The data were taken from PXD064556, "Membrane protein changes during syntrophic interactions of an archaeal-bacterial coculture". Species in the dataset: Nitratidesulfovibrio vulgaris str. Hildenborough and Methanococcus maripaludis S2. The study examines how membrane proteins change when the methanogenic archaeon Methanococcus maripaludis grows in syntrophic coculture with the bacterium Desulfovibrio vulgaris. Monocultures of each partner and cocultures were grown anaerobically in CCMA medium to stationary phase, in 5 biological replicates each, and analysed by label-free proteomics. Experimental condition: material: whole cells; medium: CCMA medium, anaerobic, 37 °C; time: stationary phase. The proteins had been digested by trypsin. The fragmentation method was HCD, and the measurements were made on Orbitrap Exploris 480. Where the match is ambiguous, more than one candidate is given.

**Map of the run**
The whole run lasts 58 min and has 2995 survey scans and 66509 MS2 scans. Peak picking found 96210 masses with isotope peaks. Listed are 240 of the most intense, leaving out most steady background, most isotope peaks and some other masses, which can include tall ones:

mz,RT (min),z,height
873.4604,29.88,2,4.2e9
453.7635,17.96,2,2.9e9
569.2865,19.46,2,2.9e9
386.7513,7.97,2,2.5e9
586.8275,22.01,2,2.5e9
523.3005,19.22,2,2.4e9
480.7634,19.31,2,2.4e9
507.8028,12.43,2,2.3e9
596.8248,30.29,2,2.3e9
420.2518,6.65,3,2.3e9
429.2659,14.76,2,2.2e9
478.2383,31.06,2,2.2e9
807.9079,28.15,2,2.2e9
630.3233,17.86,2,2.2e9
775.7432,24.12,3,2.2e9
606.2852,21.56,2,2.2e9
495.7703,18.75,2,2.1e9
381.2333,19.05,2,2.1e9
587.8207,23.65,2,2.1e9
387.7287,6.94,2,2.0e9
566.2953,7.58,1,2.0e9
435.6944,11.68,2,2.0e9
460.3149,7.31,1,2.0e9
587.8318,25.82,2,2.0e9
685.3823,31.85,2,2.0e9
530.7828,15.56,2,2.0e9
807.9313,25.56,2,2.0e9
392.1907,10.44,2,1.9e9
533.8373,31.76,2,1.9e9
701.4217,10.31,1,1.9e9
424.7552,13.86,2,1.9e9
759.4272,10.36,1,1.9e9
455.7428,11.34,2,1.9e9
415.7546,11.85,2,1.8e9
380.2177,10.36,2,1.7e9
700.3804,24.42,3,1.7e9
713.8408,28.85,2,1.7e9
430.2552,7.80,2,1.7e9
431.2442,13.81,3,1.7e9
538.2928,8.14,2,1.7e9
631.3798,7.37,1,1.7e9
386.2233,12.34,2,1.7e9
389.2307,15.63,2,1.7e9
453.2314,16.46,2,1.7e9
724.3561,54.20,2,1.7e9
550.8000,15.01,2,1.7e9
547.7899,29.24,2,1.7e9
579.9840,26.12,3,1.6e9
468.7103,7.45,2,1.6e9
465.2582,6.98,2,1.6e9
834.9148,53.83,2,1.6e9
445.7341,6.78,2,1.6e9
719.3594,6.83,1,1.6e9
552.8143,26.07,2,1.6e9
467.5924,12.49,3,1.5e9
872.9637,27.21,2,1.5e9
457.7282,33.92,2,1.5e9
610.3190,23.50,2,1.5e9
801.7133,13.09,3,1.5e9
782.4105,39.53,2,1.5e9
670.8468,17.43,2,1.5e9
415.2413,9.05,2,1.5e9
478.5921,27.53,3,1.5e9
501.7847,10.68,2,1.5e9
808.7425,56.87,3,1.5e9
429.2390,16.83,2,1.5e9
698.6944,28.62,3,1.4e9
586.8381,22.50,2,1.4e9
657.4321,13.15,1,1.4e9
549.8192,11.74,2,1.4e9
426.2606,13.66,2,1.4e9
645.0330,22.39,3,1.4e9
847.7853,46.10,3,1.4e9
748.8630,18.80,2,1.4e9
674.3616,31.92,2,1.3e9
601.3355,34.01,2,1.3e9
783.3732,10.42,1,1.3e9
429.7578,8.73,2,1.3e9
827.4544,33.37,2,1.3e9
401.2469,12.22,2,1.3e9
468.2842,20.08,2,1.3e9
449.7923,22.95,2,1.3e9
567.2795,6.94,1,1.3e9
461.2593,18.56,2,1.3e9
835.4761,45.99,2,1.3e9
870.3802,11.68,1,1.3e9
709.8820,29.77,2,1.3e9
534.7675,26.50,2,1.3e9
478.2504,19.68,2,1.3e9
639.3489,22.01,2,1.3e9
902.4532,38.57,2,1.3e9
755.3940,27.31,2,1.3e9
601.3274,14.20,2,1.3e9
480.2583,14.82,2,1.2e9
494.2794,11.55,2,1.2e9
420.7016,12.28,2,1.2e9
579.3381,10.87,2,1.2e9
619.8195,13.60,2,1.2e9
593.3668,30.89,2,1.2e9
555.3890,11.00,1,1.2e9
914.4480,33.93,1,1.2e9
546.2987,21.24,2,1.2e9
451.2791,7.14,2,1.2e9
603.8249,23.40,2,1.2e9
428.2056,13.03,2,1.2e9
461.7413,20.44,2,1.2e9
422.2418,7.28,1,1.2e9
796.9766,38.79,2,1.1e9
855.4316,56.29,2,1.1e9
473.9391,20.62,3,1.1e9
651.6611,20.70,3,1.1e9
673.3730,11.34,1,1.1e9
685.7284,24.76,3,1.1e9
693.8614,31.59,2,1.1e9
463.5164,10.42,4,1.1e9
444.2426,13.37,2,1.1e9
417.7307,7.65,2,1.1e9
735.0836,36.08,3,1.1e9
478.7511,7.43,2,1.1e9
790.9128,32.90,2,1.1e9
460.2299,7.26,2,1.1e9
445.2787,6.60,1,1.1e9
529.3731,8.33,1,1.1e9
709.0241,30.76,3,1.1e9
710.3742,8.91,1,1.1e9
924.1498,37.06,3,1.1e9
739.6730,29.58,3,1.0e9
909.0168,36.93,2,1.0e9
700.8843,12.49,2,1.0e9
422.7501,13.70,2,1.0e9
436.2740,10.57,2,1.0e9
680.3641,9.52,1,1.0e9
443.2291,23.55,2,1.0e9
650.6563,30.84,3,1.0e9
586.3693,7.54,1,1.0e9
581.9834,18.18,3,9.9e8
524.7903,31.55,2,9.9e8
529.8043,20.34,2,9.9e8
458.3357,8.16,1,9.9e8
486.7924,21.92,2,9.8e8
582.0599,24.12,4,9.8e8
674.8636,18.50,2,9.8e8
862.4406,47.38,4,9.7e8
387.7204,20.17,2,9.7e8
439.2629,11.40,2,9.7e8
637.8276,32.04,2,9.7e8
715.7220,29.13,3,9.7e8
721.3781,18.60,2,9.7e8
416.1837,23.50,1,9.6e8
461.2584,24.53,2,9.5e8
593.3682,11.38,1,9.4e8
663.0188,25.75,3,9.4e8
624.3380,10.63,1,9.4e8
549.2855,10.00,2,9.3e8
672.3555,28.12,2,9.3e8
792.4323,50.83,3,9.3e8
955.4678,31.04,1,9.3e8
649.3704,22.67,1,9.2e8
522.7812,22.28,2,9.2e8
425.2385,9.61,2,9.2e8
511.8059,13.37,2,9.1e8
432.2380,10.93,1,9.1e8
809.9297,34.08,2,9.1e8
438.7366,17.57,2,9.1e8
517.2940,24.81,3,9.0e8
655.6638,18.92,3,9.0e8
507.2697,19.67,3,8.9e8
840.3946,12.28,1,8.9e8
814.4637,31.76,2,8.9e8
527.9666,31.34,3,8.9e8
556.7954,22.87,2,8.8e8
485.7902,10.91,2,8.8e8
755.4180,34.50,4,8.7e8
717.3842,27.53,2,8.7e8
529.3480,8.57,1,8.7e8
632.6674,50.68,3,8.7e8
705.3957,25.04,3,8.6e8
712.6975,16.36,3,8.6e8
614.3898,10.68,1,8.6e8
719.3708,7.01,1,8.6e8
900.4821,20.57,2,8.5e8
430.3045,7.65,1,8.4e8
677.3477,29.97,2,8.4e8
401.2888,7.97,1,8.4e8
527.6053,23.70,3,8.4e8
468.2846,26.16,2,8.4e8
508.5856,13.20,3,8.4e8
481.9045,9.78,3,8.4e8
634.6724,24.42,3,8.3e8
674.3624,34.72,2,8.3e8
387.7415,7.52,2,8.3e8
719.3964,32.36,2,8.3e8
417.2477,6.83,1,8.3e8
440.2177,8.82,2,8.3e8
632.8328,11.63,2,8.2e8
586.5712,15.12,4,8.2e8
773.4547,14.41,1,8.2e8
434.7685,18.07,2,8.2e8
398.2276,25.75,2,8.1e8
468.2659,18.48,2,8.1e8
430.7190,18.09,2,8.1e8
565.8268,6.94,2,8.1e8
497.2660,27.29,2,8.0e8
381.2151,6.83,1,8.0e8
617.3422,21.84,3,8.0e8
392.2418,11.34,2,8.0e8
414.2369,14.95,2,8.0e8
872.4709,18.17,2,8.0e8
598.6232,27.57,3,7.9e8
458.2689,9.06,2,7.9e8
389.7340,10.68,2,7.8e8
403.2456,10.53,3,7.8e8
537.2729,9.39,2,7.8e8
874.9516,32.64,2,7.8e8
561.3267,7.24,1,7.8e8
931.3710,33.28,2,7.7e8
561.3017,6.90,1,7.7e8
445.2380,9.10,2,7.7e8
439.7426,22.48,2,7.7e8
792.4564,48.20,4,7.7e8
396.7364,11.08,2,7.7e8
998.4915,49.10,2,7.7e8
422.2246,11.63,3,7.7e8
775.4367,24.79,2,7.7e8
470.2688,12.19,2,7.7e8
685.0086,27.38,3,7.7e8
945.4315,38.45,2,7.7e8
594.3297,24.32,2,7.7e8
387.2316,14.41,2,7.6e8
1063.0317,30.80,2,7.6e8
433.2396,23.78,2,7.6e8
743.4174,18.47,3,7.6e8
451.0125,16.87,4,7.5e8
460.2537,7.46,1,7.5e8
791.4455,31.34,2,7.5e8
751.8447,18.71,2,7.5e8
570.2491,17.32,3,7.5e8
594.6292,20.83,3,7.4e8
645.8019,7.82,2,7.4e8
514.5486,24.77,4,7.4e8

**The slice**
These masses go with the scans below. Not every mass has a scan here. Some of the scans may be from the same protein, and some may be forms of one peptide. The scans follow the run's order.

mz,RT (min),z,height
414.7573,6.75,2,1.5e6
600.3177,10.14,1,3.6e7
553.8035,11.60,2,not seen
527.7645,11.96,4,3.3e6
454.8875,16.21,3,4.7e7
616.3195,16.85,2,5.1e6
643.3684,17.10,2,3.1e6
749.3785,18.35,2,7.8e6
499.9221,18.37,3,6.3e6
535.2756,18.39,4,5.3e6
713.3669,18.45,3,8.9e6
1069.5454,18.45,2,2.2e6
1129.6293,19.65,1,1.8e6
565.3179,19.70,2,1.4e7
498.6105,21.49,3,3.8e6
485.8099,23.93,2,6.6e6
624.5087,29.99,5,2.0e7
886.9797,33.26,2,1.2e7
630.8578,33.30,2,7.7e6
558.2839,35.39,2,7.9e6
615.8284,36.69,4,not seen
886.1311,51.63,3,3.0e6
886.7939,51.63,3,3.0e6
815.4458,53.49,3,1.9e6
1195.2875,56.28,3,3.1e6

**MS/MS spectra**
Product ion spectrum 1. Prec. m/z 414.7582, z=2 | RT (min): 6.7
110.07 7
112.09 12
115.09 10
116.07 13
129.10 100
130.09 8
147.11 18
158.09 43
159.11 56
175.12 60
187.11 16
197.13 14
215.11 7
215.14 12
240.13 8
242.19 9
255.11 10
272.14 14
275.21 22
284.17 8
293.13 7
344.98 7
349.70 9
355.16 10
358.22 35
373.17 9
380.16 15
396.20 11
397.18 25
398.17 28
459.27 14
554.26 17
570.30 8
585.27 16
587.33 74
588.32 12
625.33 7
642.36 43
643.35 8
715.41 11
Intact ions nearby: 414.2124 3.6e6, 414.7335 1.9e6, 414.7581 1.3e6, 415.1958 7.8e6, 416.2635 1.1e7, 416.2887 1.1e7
Peak annotations: {"175.12": "y1", "459.27": "y4", "587.33": "y5", "715.41": "y6", "358.22": "y6++", "242.19": "b2", "158.09": "y1-NH3", "570.30": "y5-NH3", "349.70": "y6-NH3++", "112.09": "imm R-NH3"}
Candidate: IKQQGVR, 0.98
Source protein: histidine kinase (DVU_2967, Q726Y9, Nitratidesulfovibrio vulgaris)

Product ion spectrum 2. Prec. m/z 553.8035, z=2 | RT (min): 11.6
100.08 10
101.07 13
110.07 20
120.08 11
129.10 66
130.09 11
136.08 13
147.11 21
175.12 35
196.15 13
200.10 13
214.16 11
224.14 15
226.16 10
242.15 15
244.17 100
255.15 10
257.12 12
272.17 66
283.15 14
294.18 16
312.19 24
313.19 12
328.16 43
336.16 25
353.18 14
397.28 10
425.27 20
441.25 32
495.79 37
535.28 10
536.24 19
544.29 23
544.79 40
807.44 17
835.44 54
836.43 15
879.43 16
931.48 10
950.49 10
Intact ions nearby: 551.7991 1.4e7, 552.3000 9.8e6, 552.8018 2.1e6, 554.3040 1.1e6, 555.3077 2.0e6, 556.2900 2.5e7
Peak annotations: none made
Candidate: unassigned

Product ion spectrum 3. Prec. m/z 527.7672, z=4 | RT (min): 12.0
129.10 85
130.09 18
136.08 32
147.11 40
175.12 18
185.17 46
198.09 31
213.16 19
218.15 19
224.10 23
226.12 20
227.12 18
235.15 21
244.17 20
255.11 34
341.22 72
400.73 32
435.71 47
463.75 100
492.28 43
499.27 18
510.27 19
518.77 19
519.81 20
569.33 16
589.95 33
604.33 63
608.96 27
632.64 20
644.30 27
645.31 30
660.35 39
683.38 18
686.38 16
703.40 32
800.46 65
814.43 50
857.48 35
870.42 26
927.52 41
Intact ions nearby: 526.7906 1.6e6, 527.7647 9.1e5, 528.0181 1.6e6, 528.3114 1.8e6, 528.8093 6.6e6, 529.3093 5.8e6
Peak annotations: {"175.12": "y1", "589.95": "y15+++", "608.96": "y16+++", "632.64": "y17+++", "213.16": "b2", "341.22": "b4", "185.17": "a2", "226.12": "internal AGP", "136.08": "imm Y"}
Candidate: LVAGPGYAHKDAMQEHVER, 0.60
Source protein: Cytidine 5'monophosphate N-acetylneuraminic acid synthetase, putative/polysaccharide biosynthesis protein (DVU_0351, Q72F63, Nitratidesulfovibrio vulgaris), if the peptide is right

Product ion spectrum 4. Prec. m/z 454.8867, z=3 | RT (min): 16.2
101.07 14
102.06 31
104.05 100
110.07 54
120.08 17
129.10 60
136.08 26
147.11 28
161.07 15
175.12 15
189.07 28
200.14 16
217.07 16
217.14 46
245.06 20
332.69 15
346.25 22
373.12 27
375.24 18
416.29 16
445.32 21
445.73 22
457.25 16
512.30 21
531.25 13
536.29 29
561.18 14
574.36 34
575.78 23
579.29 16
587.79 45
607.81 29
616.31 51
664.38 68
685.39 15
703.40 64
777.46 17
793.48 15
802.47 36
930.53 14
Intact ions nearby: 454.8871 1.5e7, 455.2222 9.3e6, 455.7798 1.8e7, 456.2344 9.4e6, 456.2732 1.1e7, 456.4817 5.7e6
Peak annotations: none made
Candidate: no reliable match

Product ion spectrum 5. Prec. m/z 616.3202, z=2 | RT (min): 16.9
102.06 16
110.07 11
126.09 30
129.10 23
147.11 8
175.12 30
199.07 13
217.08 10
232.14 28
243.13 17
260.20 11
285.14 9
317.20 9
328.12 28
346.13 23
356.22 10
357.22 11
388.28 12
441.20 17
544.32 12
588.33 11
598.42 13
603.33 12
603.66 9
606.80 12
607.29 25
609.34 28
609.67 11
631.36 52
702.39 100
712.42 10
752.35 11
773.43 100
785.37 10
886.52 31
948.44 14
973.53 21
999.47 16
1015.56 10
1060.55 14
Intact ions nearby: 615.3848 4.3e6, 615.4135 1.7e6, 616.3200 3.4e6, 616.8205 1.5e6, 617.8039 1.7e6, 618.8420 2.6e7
Peak annotations: {"175.12": "y1", "317.20": "y3", "544.32": "y5", "631.36": "y6", "702.39": "y7", "773.43": "y8", "886.52": "y9", "1015.56": "y10", "217.08": "b2", "346.13": "b3", "199.07": "b2-H2O", "328.12": "b3-H2O", "441.20": "b4-H2O", "102.06": "a1", "243.13": "internal EL"}
Candidate: ESELAASNIAAR, 0.99
Source protein: Cytidine 5'monophosphate N-acetylneuraminic acid synthetase, putative/polysaccharide biosynthesis protein (DVU_0351, Q72F63, Nitratidesulfovibrio vulgaris)

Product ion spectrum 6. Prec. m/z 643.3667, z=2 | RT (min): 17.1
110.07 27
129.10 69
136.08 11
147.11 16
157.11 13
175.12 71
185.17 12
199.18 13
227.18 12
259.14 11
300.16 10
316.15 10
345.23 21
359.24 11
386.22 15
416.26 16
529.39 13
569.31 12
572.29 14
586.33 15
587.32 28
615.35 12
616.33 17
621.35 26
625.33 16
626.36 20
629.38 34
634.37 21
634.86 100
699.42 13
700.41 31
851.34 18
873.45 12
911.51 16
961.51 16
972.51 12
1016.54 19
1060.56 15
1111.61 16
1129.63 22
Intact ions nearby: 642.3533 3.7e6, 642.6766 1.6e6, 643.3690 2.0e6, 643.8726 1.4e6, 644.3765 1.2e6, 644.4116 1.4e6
Peak annotations: {"175.12": "y1", "586.33": "y5", "699.42": "y6", "1016.54": "y9", "1129.63": "y10", "587.32": "b5", "700.41": "b6", "911.51": "b8", "1111.61": "b10", "157.11": "y1-H2O", "259.14": "y2-NH3", "569.31": "b5-H2O", "634.37": "p-H2O++", "634.86": "p-NH3++"}
Candidate: RITSEIPNVTR, 0.99
Source protein: GMP synthase [glutamine-hydrolyzing] subunit B (guaAB, Q6LYU3, Methanococcus maripaludis)

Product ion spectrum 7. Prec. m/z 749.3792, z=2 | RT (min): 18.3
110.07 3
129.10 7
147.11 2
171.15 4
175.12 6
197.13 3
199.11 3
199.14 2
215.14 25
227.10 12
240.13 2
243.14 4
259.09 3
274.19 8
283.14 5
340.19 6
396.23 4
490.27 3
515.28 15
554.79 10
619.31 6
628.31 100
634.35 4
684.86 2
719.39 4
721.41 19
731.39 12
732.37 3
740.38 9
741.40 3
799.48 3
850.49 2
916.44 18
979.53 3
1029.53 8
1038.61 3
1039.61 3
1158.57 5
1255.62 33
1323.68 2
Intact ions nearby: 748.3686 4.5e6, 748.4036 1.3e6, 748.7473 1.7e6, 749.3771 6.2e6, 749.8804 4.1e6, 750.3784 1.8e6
Peak annotations: {"916.44": "y7", "1029.53": "y8", "1158.57": "y9", "1255.62": "y10", "628.31": "y10++", "684.86": "y11++", "243.14": "b2", "340.19": "b3", "259.09": "y2-H2O", "619.31": "y10-H2O++", "215.14": "a2", "740.38": "p-H2O++", "199.11": "internal PE-CO", "227.10": "internal PE"}
Candidate: EIPELPREKEEE, 0.90
Source protein: TRASH domain-containing protein (DVU_1657, Q72BH9, Nitratidesulfovibrio vulgaris)

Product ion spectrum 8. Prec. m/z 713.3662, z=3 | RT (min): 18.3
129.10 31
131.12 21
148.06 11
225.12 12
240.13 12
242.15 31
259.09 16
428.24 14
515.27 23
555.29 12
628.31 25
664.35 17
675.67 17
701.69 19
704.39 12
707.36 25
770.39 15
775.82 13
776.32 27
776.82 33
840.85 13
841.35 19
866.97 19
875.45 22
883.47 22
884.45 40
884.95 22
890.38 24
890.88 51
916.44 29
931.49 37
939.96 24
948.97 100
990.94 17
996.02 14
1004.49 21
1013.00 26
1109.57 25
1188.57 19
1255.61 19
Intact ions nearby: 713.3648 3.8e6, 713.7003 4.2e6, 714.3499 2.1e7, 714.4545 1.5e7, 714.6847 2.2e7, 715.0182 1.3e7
Relative to scan 7, the neutral mass is about 640.33 Da heavier. Shared peaks include that scan's y7, y10 and y10++. Moved by the same mass: that scan's b2 to 883.47 (b8 here).
Peak annotations: {"148.06": "y1", "916.44": "y7", "515.27": "y8++", "1255.61": "y10", "628.31": "y10++", "884.45": "y15++", "948.97": "y16++", "1013.00": "y17++", "675.67": "y17+++", "242.15": "b2", "770.39": "b7", "883.47": "b8", "1109.57": "b10", "555.29": "b10++", "866.97": "b15++", "931.49": "b16++", "996.02": "b17++", "259.09": "y2-H2O", "875.45": "y15-H2O++", "1004.49": "y17-NH3++", "225.12": "b2-NH3", "707.36": "p-H2O+++"}
Candidate: LQEGGREIPELPREKEEE, 0.99
Source protein: TRASH domain-containing protein (DVU_1657, Q72BH9, Nitratidesulfovibrio vulgaris)

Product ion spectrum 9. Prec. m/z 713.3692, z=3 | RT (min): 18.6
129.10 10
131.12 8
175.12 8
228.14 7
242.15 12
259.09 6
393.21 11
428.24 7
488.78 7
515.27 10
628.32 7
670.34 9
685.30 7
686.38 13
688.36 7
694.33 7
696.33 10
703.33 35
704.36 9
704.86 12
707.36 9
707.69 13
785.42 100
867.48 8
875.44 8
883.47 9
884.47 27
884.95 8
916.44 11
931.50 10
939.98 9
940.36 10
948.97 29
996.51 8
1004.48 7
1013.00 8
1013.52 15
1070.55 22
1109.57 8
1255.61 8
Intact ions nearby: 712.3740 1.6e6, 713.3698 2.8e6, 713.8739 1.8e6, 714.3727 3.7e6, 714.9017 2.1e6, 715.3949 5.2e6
The same precursor as scan 8 and at about the same time. Recurring here: scan 8's b10, b16++, y7, y8++, y10, y10++, y16++ and y17++.
Peak annotations: {"916.44": "y7", "515.27": "y8++", "1255.61": "y10", "628.32": "y10++", "948.97": "y16++", "1013.00": "y17++", "242.15": "b2", "883.47": "b8", "1109.57": "b10", "931.50": "b16++", "259.09": "y2-H2O", "875.44": "y15-H2O++", "1004.48": "y17-NH3++", "707.36": "p-H2O+++", "707.69": "p-NH3+++"}
Candidate: LQEGGREIPELPREKEEE, 0.90
Source protein: TRASH domain-containing protein (DVU_1657, Q72BH9, Nitratidesulfovibrio vulgaris)

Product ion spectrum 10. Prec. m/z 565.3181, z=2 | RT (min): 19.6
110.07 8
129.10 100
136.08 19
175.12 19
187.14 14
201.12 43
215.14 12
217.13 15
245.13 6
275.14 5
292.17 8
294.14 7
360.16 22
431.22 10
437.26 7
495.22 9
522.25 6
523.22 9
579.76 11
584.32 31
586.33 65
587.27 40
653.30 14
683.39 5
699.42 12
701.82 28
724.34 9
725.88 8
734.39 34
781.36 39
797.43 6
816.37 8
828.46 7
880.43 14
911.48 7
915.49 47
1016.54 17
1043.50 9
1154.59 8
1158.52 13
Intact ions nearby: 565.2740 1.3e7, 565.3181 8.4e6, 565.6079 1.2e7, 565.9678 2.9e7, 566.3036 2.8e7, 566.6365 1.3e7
Against scan 6, this peptide measures about 156.10 Da lighter. The peaks in common include scan 6's y1, y5, y6 and y9. Moved by the same mass: scan 6's b5 to 431.22 (b4 here).
Peak annotations: {"175.12": "y1", "586.33": "y5", "699.42": "y6", "828.46": "y7", "915.49": "y8", "1016.54": "y9", "215.14": "b2", "431.22": "b4", "187.14": "a2"}
Candidate: ITSEIPNVTR, 0.99
Source protein: GMP synthase [glutamine-hydrolyzing] subunit B (guaAB, Q6LYU3, Methanococcus maripaludis)
Probable second peptide in the scan: YKPFDYVGHPEADR/3 at m/z 565.27, with b2 292.17, y6 724.34, y7 781.36, y8 880.43, y9 1043.50, y10 1158.52

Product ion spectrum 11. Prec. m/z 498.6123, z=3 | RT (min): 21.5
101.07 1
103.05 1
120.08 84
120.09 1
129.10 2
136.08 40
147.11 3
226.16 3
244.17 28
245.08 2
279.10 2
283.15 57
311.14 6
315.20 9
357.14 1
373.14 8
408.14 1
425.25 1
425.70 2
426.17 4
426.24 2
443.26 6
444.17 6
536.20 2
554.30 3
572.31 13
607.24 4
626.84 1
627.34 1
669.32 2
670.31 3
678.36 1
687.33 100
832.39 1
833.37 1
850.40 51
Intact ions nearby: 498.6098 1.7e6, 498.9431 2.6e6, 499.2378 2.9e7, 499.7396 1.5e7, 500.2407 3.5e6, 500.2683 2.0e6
Peak annotations: {"626.84": "y11++", "101.07": "imm Q"}
Candidate: LQEGGREIPELPR, 0.60
Source protein: TRASH domain-containing protein (DVU_1657, Q72BH9, Nitratidesulfovibrio vulgaris), if the peptide is right

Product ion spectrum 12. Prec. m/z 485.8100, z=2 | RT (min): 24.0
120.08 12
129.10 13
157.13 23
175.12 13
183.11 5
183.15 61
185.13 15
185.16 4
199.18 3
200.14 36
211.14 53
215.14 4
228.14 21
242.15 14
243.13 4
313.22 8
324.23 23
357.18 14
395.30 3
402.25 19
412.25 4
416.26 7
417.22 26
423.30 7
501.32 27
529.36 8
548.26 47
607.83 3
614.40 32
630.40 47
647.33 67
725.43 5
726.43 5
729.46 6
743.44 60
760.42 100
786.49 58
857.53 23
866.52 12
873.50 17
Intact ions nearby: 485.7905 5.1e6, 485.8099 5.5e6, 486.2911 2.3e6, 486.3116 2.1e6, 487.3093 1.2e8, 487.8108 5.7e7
Peak annotations: {"175.12": "y1", "416.26": "y3", "630.40": "y5", "729.46": "y6", "786.49": "y7", "857.53": "y8", "185.13": "b2", "242.15": "b3", "157.13": "a2"}
Candidate: LAGVTLIQR, 0.99
Source protein: Cytidine 5'monophosphate N-acetylneuraminic acid synthetase, putative/polysaccharide biosynthesis protein (DVU_0351, Q72F63, Nitratidesulfovibrio vulgaris)
Probable second peptide in the scan: NLEIVGAVR/2 at m/z 485.79, with b2 228.14, b3 357.18, y4 402.25, y5 501.32, y6 614.40, y7 743.44

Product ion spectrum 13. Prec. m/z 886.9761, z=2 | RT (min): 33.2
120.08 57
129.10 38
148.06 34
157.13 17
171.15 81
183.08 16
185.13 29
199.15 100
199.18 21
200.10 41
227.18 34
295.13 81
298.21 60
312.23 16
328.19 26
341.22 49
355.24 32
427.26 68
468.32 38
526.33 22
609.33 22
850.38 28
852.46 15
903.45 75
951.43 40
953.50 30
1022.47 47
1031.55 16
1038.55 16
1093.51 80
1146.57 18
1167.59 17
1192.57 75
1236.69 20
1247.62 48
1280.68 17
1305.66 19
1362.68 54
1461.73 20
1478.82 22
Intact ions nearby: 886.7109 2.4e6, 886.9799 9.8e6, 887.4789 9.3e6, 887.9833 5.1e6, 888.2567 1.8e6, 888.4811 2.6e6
Peak annotations: {"148.06": "y1", "295.13": "y2", "903.45": "y8", "1031.55": "y9", "1146.57": "y10", "1247.62": "y11", "1461.73": "y13", "199.15": "b2", "312.23": "b3", "427.26": "b4", "526.33": "b5", "1236.69": "b12", "1478.82": "b14", "171.15": "a2", "328.19": "internal VLD", "609.33": "internal PPATIE", "120.08": "imm F"}
Candidate: VVLDVTDKPPATIEFE, 0.99
Source protein: GMP synthase [glutamine-hydrolyzing] subunit B (guaAB, Q6LYU3, Methanococcus maripaludis)
Probable second peptide in the scan: LIAIGIVAATGDETATEK/2 at m/z 886.99, with b2 227.18, b3 298.21, b5 468.32, y8 850.38, y9 951.43, y10 1022.47, y11 1093.51, y12 1192.57, y13 1305.66, y14 1362.68

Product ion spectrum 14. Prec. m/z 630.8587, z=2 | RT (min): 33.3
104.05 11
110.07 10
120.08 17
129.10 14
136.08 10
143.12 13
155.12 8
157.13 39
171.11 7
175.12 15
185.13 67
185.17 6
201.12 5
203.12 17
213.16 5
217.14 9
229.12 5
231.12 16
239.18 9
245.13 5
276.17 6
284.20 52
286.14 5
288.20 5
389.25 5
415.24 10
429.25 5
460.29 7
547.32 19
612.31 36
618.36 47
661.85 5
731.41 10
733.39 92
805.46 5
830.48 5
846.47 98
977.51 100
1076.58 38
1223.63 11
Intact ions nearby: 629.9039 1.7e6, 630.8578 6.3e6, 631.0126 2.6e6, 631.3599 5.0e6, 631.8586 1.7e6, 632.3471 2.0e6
Peak annotations: {"175.12": "y1", "276.17": "y2", "389.25": "y3", "460.29": "y4", "547.32": "y5", "618.36": "y6", "733.39": "y7", "846.47": "y8", "977.51": "y9", "1076.58": "y10", "185.13": "b2", "284.20": "b3", "415.24": "b4", "157.13": "a2", "185.17": "internal LV-CO", "201.12": "internal LD-CO", "203.12": "internal VM-CO", "213.16": "internal LV", "217.14": "internal ML-CO", "229.12": "internal LD", "231.12": "internal VM", "245.13": "internal ML", "104.05": "imm M"}
Candidate: ALVMLDASALTR, 0.99
Source protein: Cytidine 5'monophosphate N-acetylneuraminic acid synthetase, putative/polysaccharide biosynthesis protein (DVU_0351, Q72F63, Nitratidesulfovibrio vulgaris)

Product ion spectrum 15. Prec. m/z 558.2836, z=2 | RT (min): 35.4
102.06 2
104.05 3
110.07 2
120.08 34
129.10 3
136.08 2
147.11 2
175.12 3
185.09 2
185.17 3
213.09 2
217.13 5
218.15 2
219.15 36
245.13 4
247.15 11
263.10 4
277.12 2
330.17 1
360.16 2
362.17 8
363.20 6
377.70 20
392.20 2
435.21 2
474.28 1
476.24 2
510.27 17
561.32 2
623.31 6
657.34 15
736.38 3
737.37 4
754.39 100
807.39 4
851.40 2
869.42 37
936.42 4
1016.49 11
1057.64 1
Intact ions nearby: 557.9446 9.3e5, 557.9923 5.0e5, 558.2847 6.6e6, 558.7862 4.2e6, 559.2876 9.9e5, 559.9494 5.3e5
Peak annotations: {"175.12": "y1", "363.20": "y3", "510.27": "y4", "657.34": "y5", "754.39": "y6", "377.70": "y6++", "869.42": "y7", "435.21": "y7++", "1016.49": "y8", "247.15": "b2", "362.17": "b3", "736.38": "y6-H2O", "737.37": "y6-NH3", "851.40": "y7-H2O", "219.15": "a2", "185.09": "internal DP-CO", "213.09": "internal DP", "217.13": "internal PF-CO", "245.13": "internal PF", "263.10": "internal FD", "360.16": "internal FDP", "392.20": "internal PFF", "120.08": "imm F"}
Candidate: VFDPFFSTR, 0.99
Source protein: histidine kinase (DVU_2967, Q726Y9, Nitratidesulfovibrio vulgaris)

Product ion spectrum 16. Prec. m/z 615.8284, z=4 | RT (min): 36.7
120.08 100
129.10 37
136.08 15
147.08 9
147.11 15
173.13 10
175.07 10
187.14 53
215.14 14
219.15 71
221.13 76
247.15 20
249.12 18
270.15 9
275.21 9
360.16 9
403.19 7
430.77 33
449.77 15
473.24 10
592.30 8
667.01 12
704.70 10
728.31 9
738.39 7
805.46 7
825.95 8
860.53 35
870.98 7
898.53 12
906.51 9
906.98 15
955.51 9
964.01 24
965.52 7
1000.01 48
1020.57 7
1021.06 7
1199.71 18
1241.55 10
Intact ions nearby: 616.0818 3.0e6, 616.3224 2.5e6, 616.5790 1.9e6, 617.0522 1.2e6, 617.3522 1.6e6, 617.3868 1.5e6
Peak annotations: {"147.11": "y1", "275.21": "y2", "860.53": "y7", "430.77": "y7++", "1199.71": "y10", "805.46": "y14++", "870.98": "y15++", "964.01": "y17++", "247.15": "b2", "129.10": "y1-H2O", "219.15": "a2", "147.08": "internal SS-CO", "175.07": "internal SS", "360.16": "internal PFD", "473.24": "internal IPFD", "120.08": "imm F"}
Candidate: FVSSLDAMTAHTPEIPFDLIKK, 0.90
Source protein: GMP synthase [glutamine-hydrolyzing] subunit B (guaAB, Q6LYU3, Methanococcus maripaludis)

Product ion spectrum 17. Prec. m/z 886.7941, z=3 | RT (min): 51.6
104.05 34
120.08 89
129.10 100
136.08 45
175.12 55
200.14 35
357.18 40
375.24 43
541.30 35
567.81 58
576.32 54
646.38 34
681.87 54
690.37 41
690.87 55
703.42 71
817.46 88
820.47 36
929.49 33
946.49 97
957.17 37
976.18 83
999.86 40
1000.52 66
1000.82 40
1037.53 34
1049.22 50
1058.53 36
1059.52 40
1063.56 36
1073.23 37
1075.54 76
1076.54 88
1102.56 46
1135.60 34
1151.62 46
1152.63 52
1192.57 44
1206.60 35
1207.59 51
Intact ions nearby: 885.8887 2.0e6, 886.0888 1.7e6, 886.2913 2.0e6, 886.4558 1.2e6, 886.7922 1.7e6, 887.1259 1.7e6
Peak annotations: {"175.12": "y1", "375.24": "y3", "646.38": "y6", "703.42": "y7", "817.46": "y8", "946.49": "y9", "1075.54": "y10", "1206.60": "y11", "1151.62": "b10", "576.32": "b10++", "690.37": "b12++", "929.49": "y9-NH3", "1058.53": "y10-NH3", "1076.54": "y20-NH3++", "820.47": "b7-NH3", "1063.56": "b9-NH3", "567.81": "b10-NH3++", "200.14": "a2", "357.18": "internal IEN", "104.05": "imm M", "120.08": "imm F", "690.87": "b12++ 13C", "1059.52": "y10-NH3 13C", "1152.63": "b10 13C"}
Candidate: QVFLHVIENALDAMEENGGTLTVR via the M+2 peak, 0.90
Source protein: histidine kinase (DVU_2967, Q726Y9, Nitratidesulfovibrio vulgaris)

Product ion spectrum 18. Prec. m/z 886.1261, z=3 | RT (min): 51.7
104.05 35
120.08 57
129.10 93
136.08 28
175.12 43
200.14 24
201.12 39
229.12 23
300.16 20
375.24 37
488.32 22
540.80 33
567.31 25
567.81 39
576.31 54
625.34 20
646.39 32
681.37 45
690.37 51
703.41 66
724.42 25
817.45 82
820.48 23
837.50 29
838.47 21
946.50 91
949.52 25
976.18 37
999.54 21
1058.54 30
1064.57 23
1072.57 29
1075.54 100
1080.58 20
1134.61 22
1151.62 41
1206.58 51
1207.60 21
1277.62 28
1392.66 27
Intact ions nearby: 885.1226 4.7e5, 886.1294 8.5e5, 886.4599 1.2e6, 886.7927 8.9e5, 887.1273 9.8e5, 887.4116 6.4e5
Peak annotations: {"175.12": "y1", "375.24": "y3", "488.32": "y4", "646.39": "y6", "703.41": "y7", "817.45": "y8", "946.50": "y9", "1075.54": "y10", "1206.58": "y11", "1277.62": "y12", "625.34": "b5", "724.42": "b6", "837.50": "b7", "1080.58": "b9", "540.80": "b9++", "1151.62": "b10", "576.31": "b10++", "690.37": "b12++", "820.48": "b7-NH3", "949.52": "b8-NH3", "1134.61": "b10-NH3", "567.31": "b10-H2O++", "567.81": "b10-NH3++", "681.37": "b12-H2O++", "200.14": "a2", "201.12": "internal TV", "229.12": "internal LD", "300.16": "internal ALD", "104.05": "imm M", "120.08": "imm F"}
Candidate: QVFLHVIENALDAMEENGGTLTVR, 0.99
Source protein: histidine kinase (DVU_2967, Q726Y9, Nitratidesulfovibrio vulgaris)

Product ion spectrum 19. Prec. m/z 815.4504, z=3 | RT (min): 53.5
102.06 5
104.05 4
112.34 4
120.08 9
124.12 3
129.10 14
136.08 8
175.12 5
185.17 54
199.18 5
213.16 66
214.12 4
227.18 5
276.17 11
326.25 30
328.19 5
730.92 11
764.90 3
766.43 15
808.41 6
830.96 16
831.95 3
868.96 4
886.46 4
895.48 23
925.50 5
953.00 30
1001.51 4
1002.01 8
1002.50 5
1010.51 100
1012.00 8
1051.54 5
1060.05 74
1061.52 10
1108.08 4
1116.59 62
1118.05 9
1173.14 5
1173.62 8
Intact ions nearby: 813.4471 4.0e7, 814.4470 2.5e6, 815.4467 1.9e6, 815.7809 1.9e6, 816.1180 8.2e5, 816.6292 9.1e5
Peak annotations: {"175.12": "y1", "276.17": "y2", "730.92": "y12++", "766.43": "y13++", "830.96": "y14++", "895.48": "y15++", "953.00": "y16++", "1010.51": "y17++", "1060.05": "y18++", "1116.59": "y19++", "1173.14": "y20++", "213.16": "b2", "326.25": "b3", "886.46": "y15-H2O++", "1001.51": "y17-H2O++", "1051.54": "y18-NH3++", "1108.08": "y19-NH3++", "185.17": "a2", "199.18": "internal LL-CO", "214.12": "internal VN", "227.18": "internal LL", "328.19": "internal LVD", "102.06": "imm E", "120.08": "imm F", "1002.01": "y17-H2O++ 13C"}
Candidate: VLLVDDEEAFVNLLAERLETR, 0.90
Source protein: histidine kinase (DVU_2967, Q726Y9, Nitratidesulfovibrio vulgaris)

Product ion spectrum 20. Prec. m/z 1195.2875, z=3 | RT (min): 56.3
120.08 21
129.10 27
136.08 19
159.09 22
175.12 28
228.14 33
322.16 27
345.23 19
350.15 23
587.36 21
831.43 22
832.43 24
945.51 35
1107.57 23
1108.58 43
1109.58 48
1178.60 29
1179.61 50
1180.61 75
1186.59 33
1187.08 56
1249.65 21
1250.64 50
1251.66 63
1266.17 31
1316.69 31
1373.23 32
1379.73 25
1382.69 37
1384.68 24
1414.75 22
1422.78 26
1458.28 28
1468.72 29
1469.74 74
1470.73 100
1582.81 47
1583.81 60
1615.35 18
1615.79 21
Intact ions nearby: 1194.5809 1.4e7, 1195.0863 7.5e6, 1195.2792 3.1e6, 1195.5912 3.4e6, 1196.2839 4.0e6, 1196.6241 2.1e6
Peak annotations: {"175.12": "y1", "1414.75": "y26++", "228.14": "b2", "831.43": "b16-NH3++", "1108.58": "b21-NH3++", "136.08": "imm Y"}
Candidate: VQQGDDLAADVLSLRPDLVINDILNTDADYVGR, 0.60
Source protein: Cytidine 5'monophosphate N-acetylneuraminic acid synthetase, putative/polysaccharide biosynthesis protein (DVU_0351, Q72F63, Nitratidesulfovibrio vulgaris), if the peptide is right

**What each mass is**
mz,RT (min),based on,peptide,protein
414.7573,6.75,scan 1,IKQQGVR,histidine kinase (Q726Y9)
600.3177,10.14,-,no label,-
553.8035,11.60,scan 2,no label,-
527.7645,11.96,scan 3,LVAGPGYAHKDAMQEHVER (uncertain),"Cytidine 5'monophosphate N-acetylneuraminic acid synthetase, putative/polysaccharide biosynthesis protein (Q72F63), if the peptide is right"
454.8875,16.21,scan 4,no label,-
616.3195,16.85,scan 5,ESELAASNIAAR,"Cytidine 5'monophosphate N-acetylneuraminic acid synthetase, putative/polysaccharide biosynthesis protein (Q72F63)"
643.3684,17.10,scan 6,RITSEIPNVTR,guaAB
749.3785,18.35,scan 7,EIPELPREKEEE,TRASH domain-containing protein (Q72BH9)
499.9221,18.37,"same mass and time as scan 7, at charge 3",EIPELPREKEEE,TRASH domain-containing protein (Q72BH9)
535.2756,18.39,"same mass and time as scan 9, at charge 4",LQEGGREIPELPREKEEE,TRASH domain-containing protein (Q72BH9)
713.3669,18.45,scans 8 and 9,LQEGGREIPELPREKEEE,TRASH domain-containing protein (Q72BH9)
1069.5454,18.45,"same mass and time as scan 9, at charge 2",LQEGGREIPELPREKEEE,TRASH domain-containing protein (Q72BH9)
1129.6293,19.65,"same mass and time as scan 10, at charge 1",ITSEIPNVTR,guaAB
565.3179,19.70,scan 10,ITSEIPNVTR,guaAB
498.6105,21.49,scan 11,LQEGGREIPELPR (uncertain),"TRASH domain-containing protein (Q72BH9), if the peptide is right"
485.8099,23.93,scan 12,LAGVTLIQR,"Cytidine 5'monophosphate N-acetylneuraminic acid synthetase, putative/polysaccharide biosynthesis protein (Q72F63)"
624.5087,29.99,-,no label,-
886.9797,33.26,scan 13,VVLDVTDKPPATIEFE,guaAB
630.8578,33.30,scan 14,ALVMLDASALTR,"Cytidine 5'monophosphate N-acetylneuraminic acid synthetase, putative/polysaccharide biosynthesis protein (Q72F63)"
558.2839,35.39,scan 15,VFDPFFSTR,histidine kinase (Q726Y9)
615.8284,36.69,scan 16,FVSSLDAMTAHTPEIPFDLIKK,guaAB
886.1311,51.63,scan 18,QVFLHVIENALDAMEENGGTLTVR,histidine kinase (Q726Y9)
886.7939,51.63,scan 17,QVFLHVIENALDAMEENGGTLTVR via the M+2 peak,histidine kinase (Q726Y9)
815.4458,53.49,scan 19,VLLVDDEEAFVNLLAERLETR,histidine kinase (Q726Y9)
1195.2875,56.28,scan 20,VQQGDDLAADVLSLRPDLVINDILNTDADYVGR (uncertain),"Cytidine 5'monophosphate N-acetylneuraminic acid synthetase, putative/polysaccharide biosynthesis protein (Q72F63), if the peptide is right"

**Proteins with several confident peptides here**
- Scans 1, 15, 17, 18 and 19: 4 peptides of histidine kinase (DVU_2967, Q726Y9, Nitratidesulfovibrio vulgaris). These scans cover residues 3-23, 187-193, 259-282 and 315-323 of its 374 residues.
- Scans 5, 12 and 14: 3 peptides of Cytidine 5'monophosphate N-acetylneuraminic acid synthetase, putative/polysaccharide biosynthesis protein (DVU_0351, Q72F63, Nitratidesulfovibrio vulgaris). These scans cover residues 27-35, 167-178 and 251-262 of its 544 residues. Scans 3 and 20 may belong here too.
- Scans 6, 10, 13 and 16: 4 peptides of GMP synthase [glutamine-hydrolyzing] subunit B (guaAB, Q6LYU3, Methanococcus maripaludis). These scans cover residues 259-280 and 284-310 of its 310 residues.
- Scans 7, 8 and 9: 2 peptides of TRASH domain-containing protein (DVU_1657, Q72BH9, Nitratidesulfovibrio vulgaris). These scans cover residues 82-99 of its 99 residues. Scan 11 may belong here too.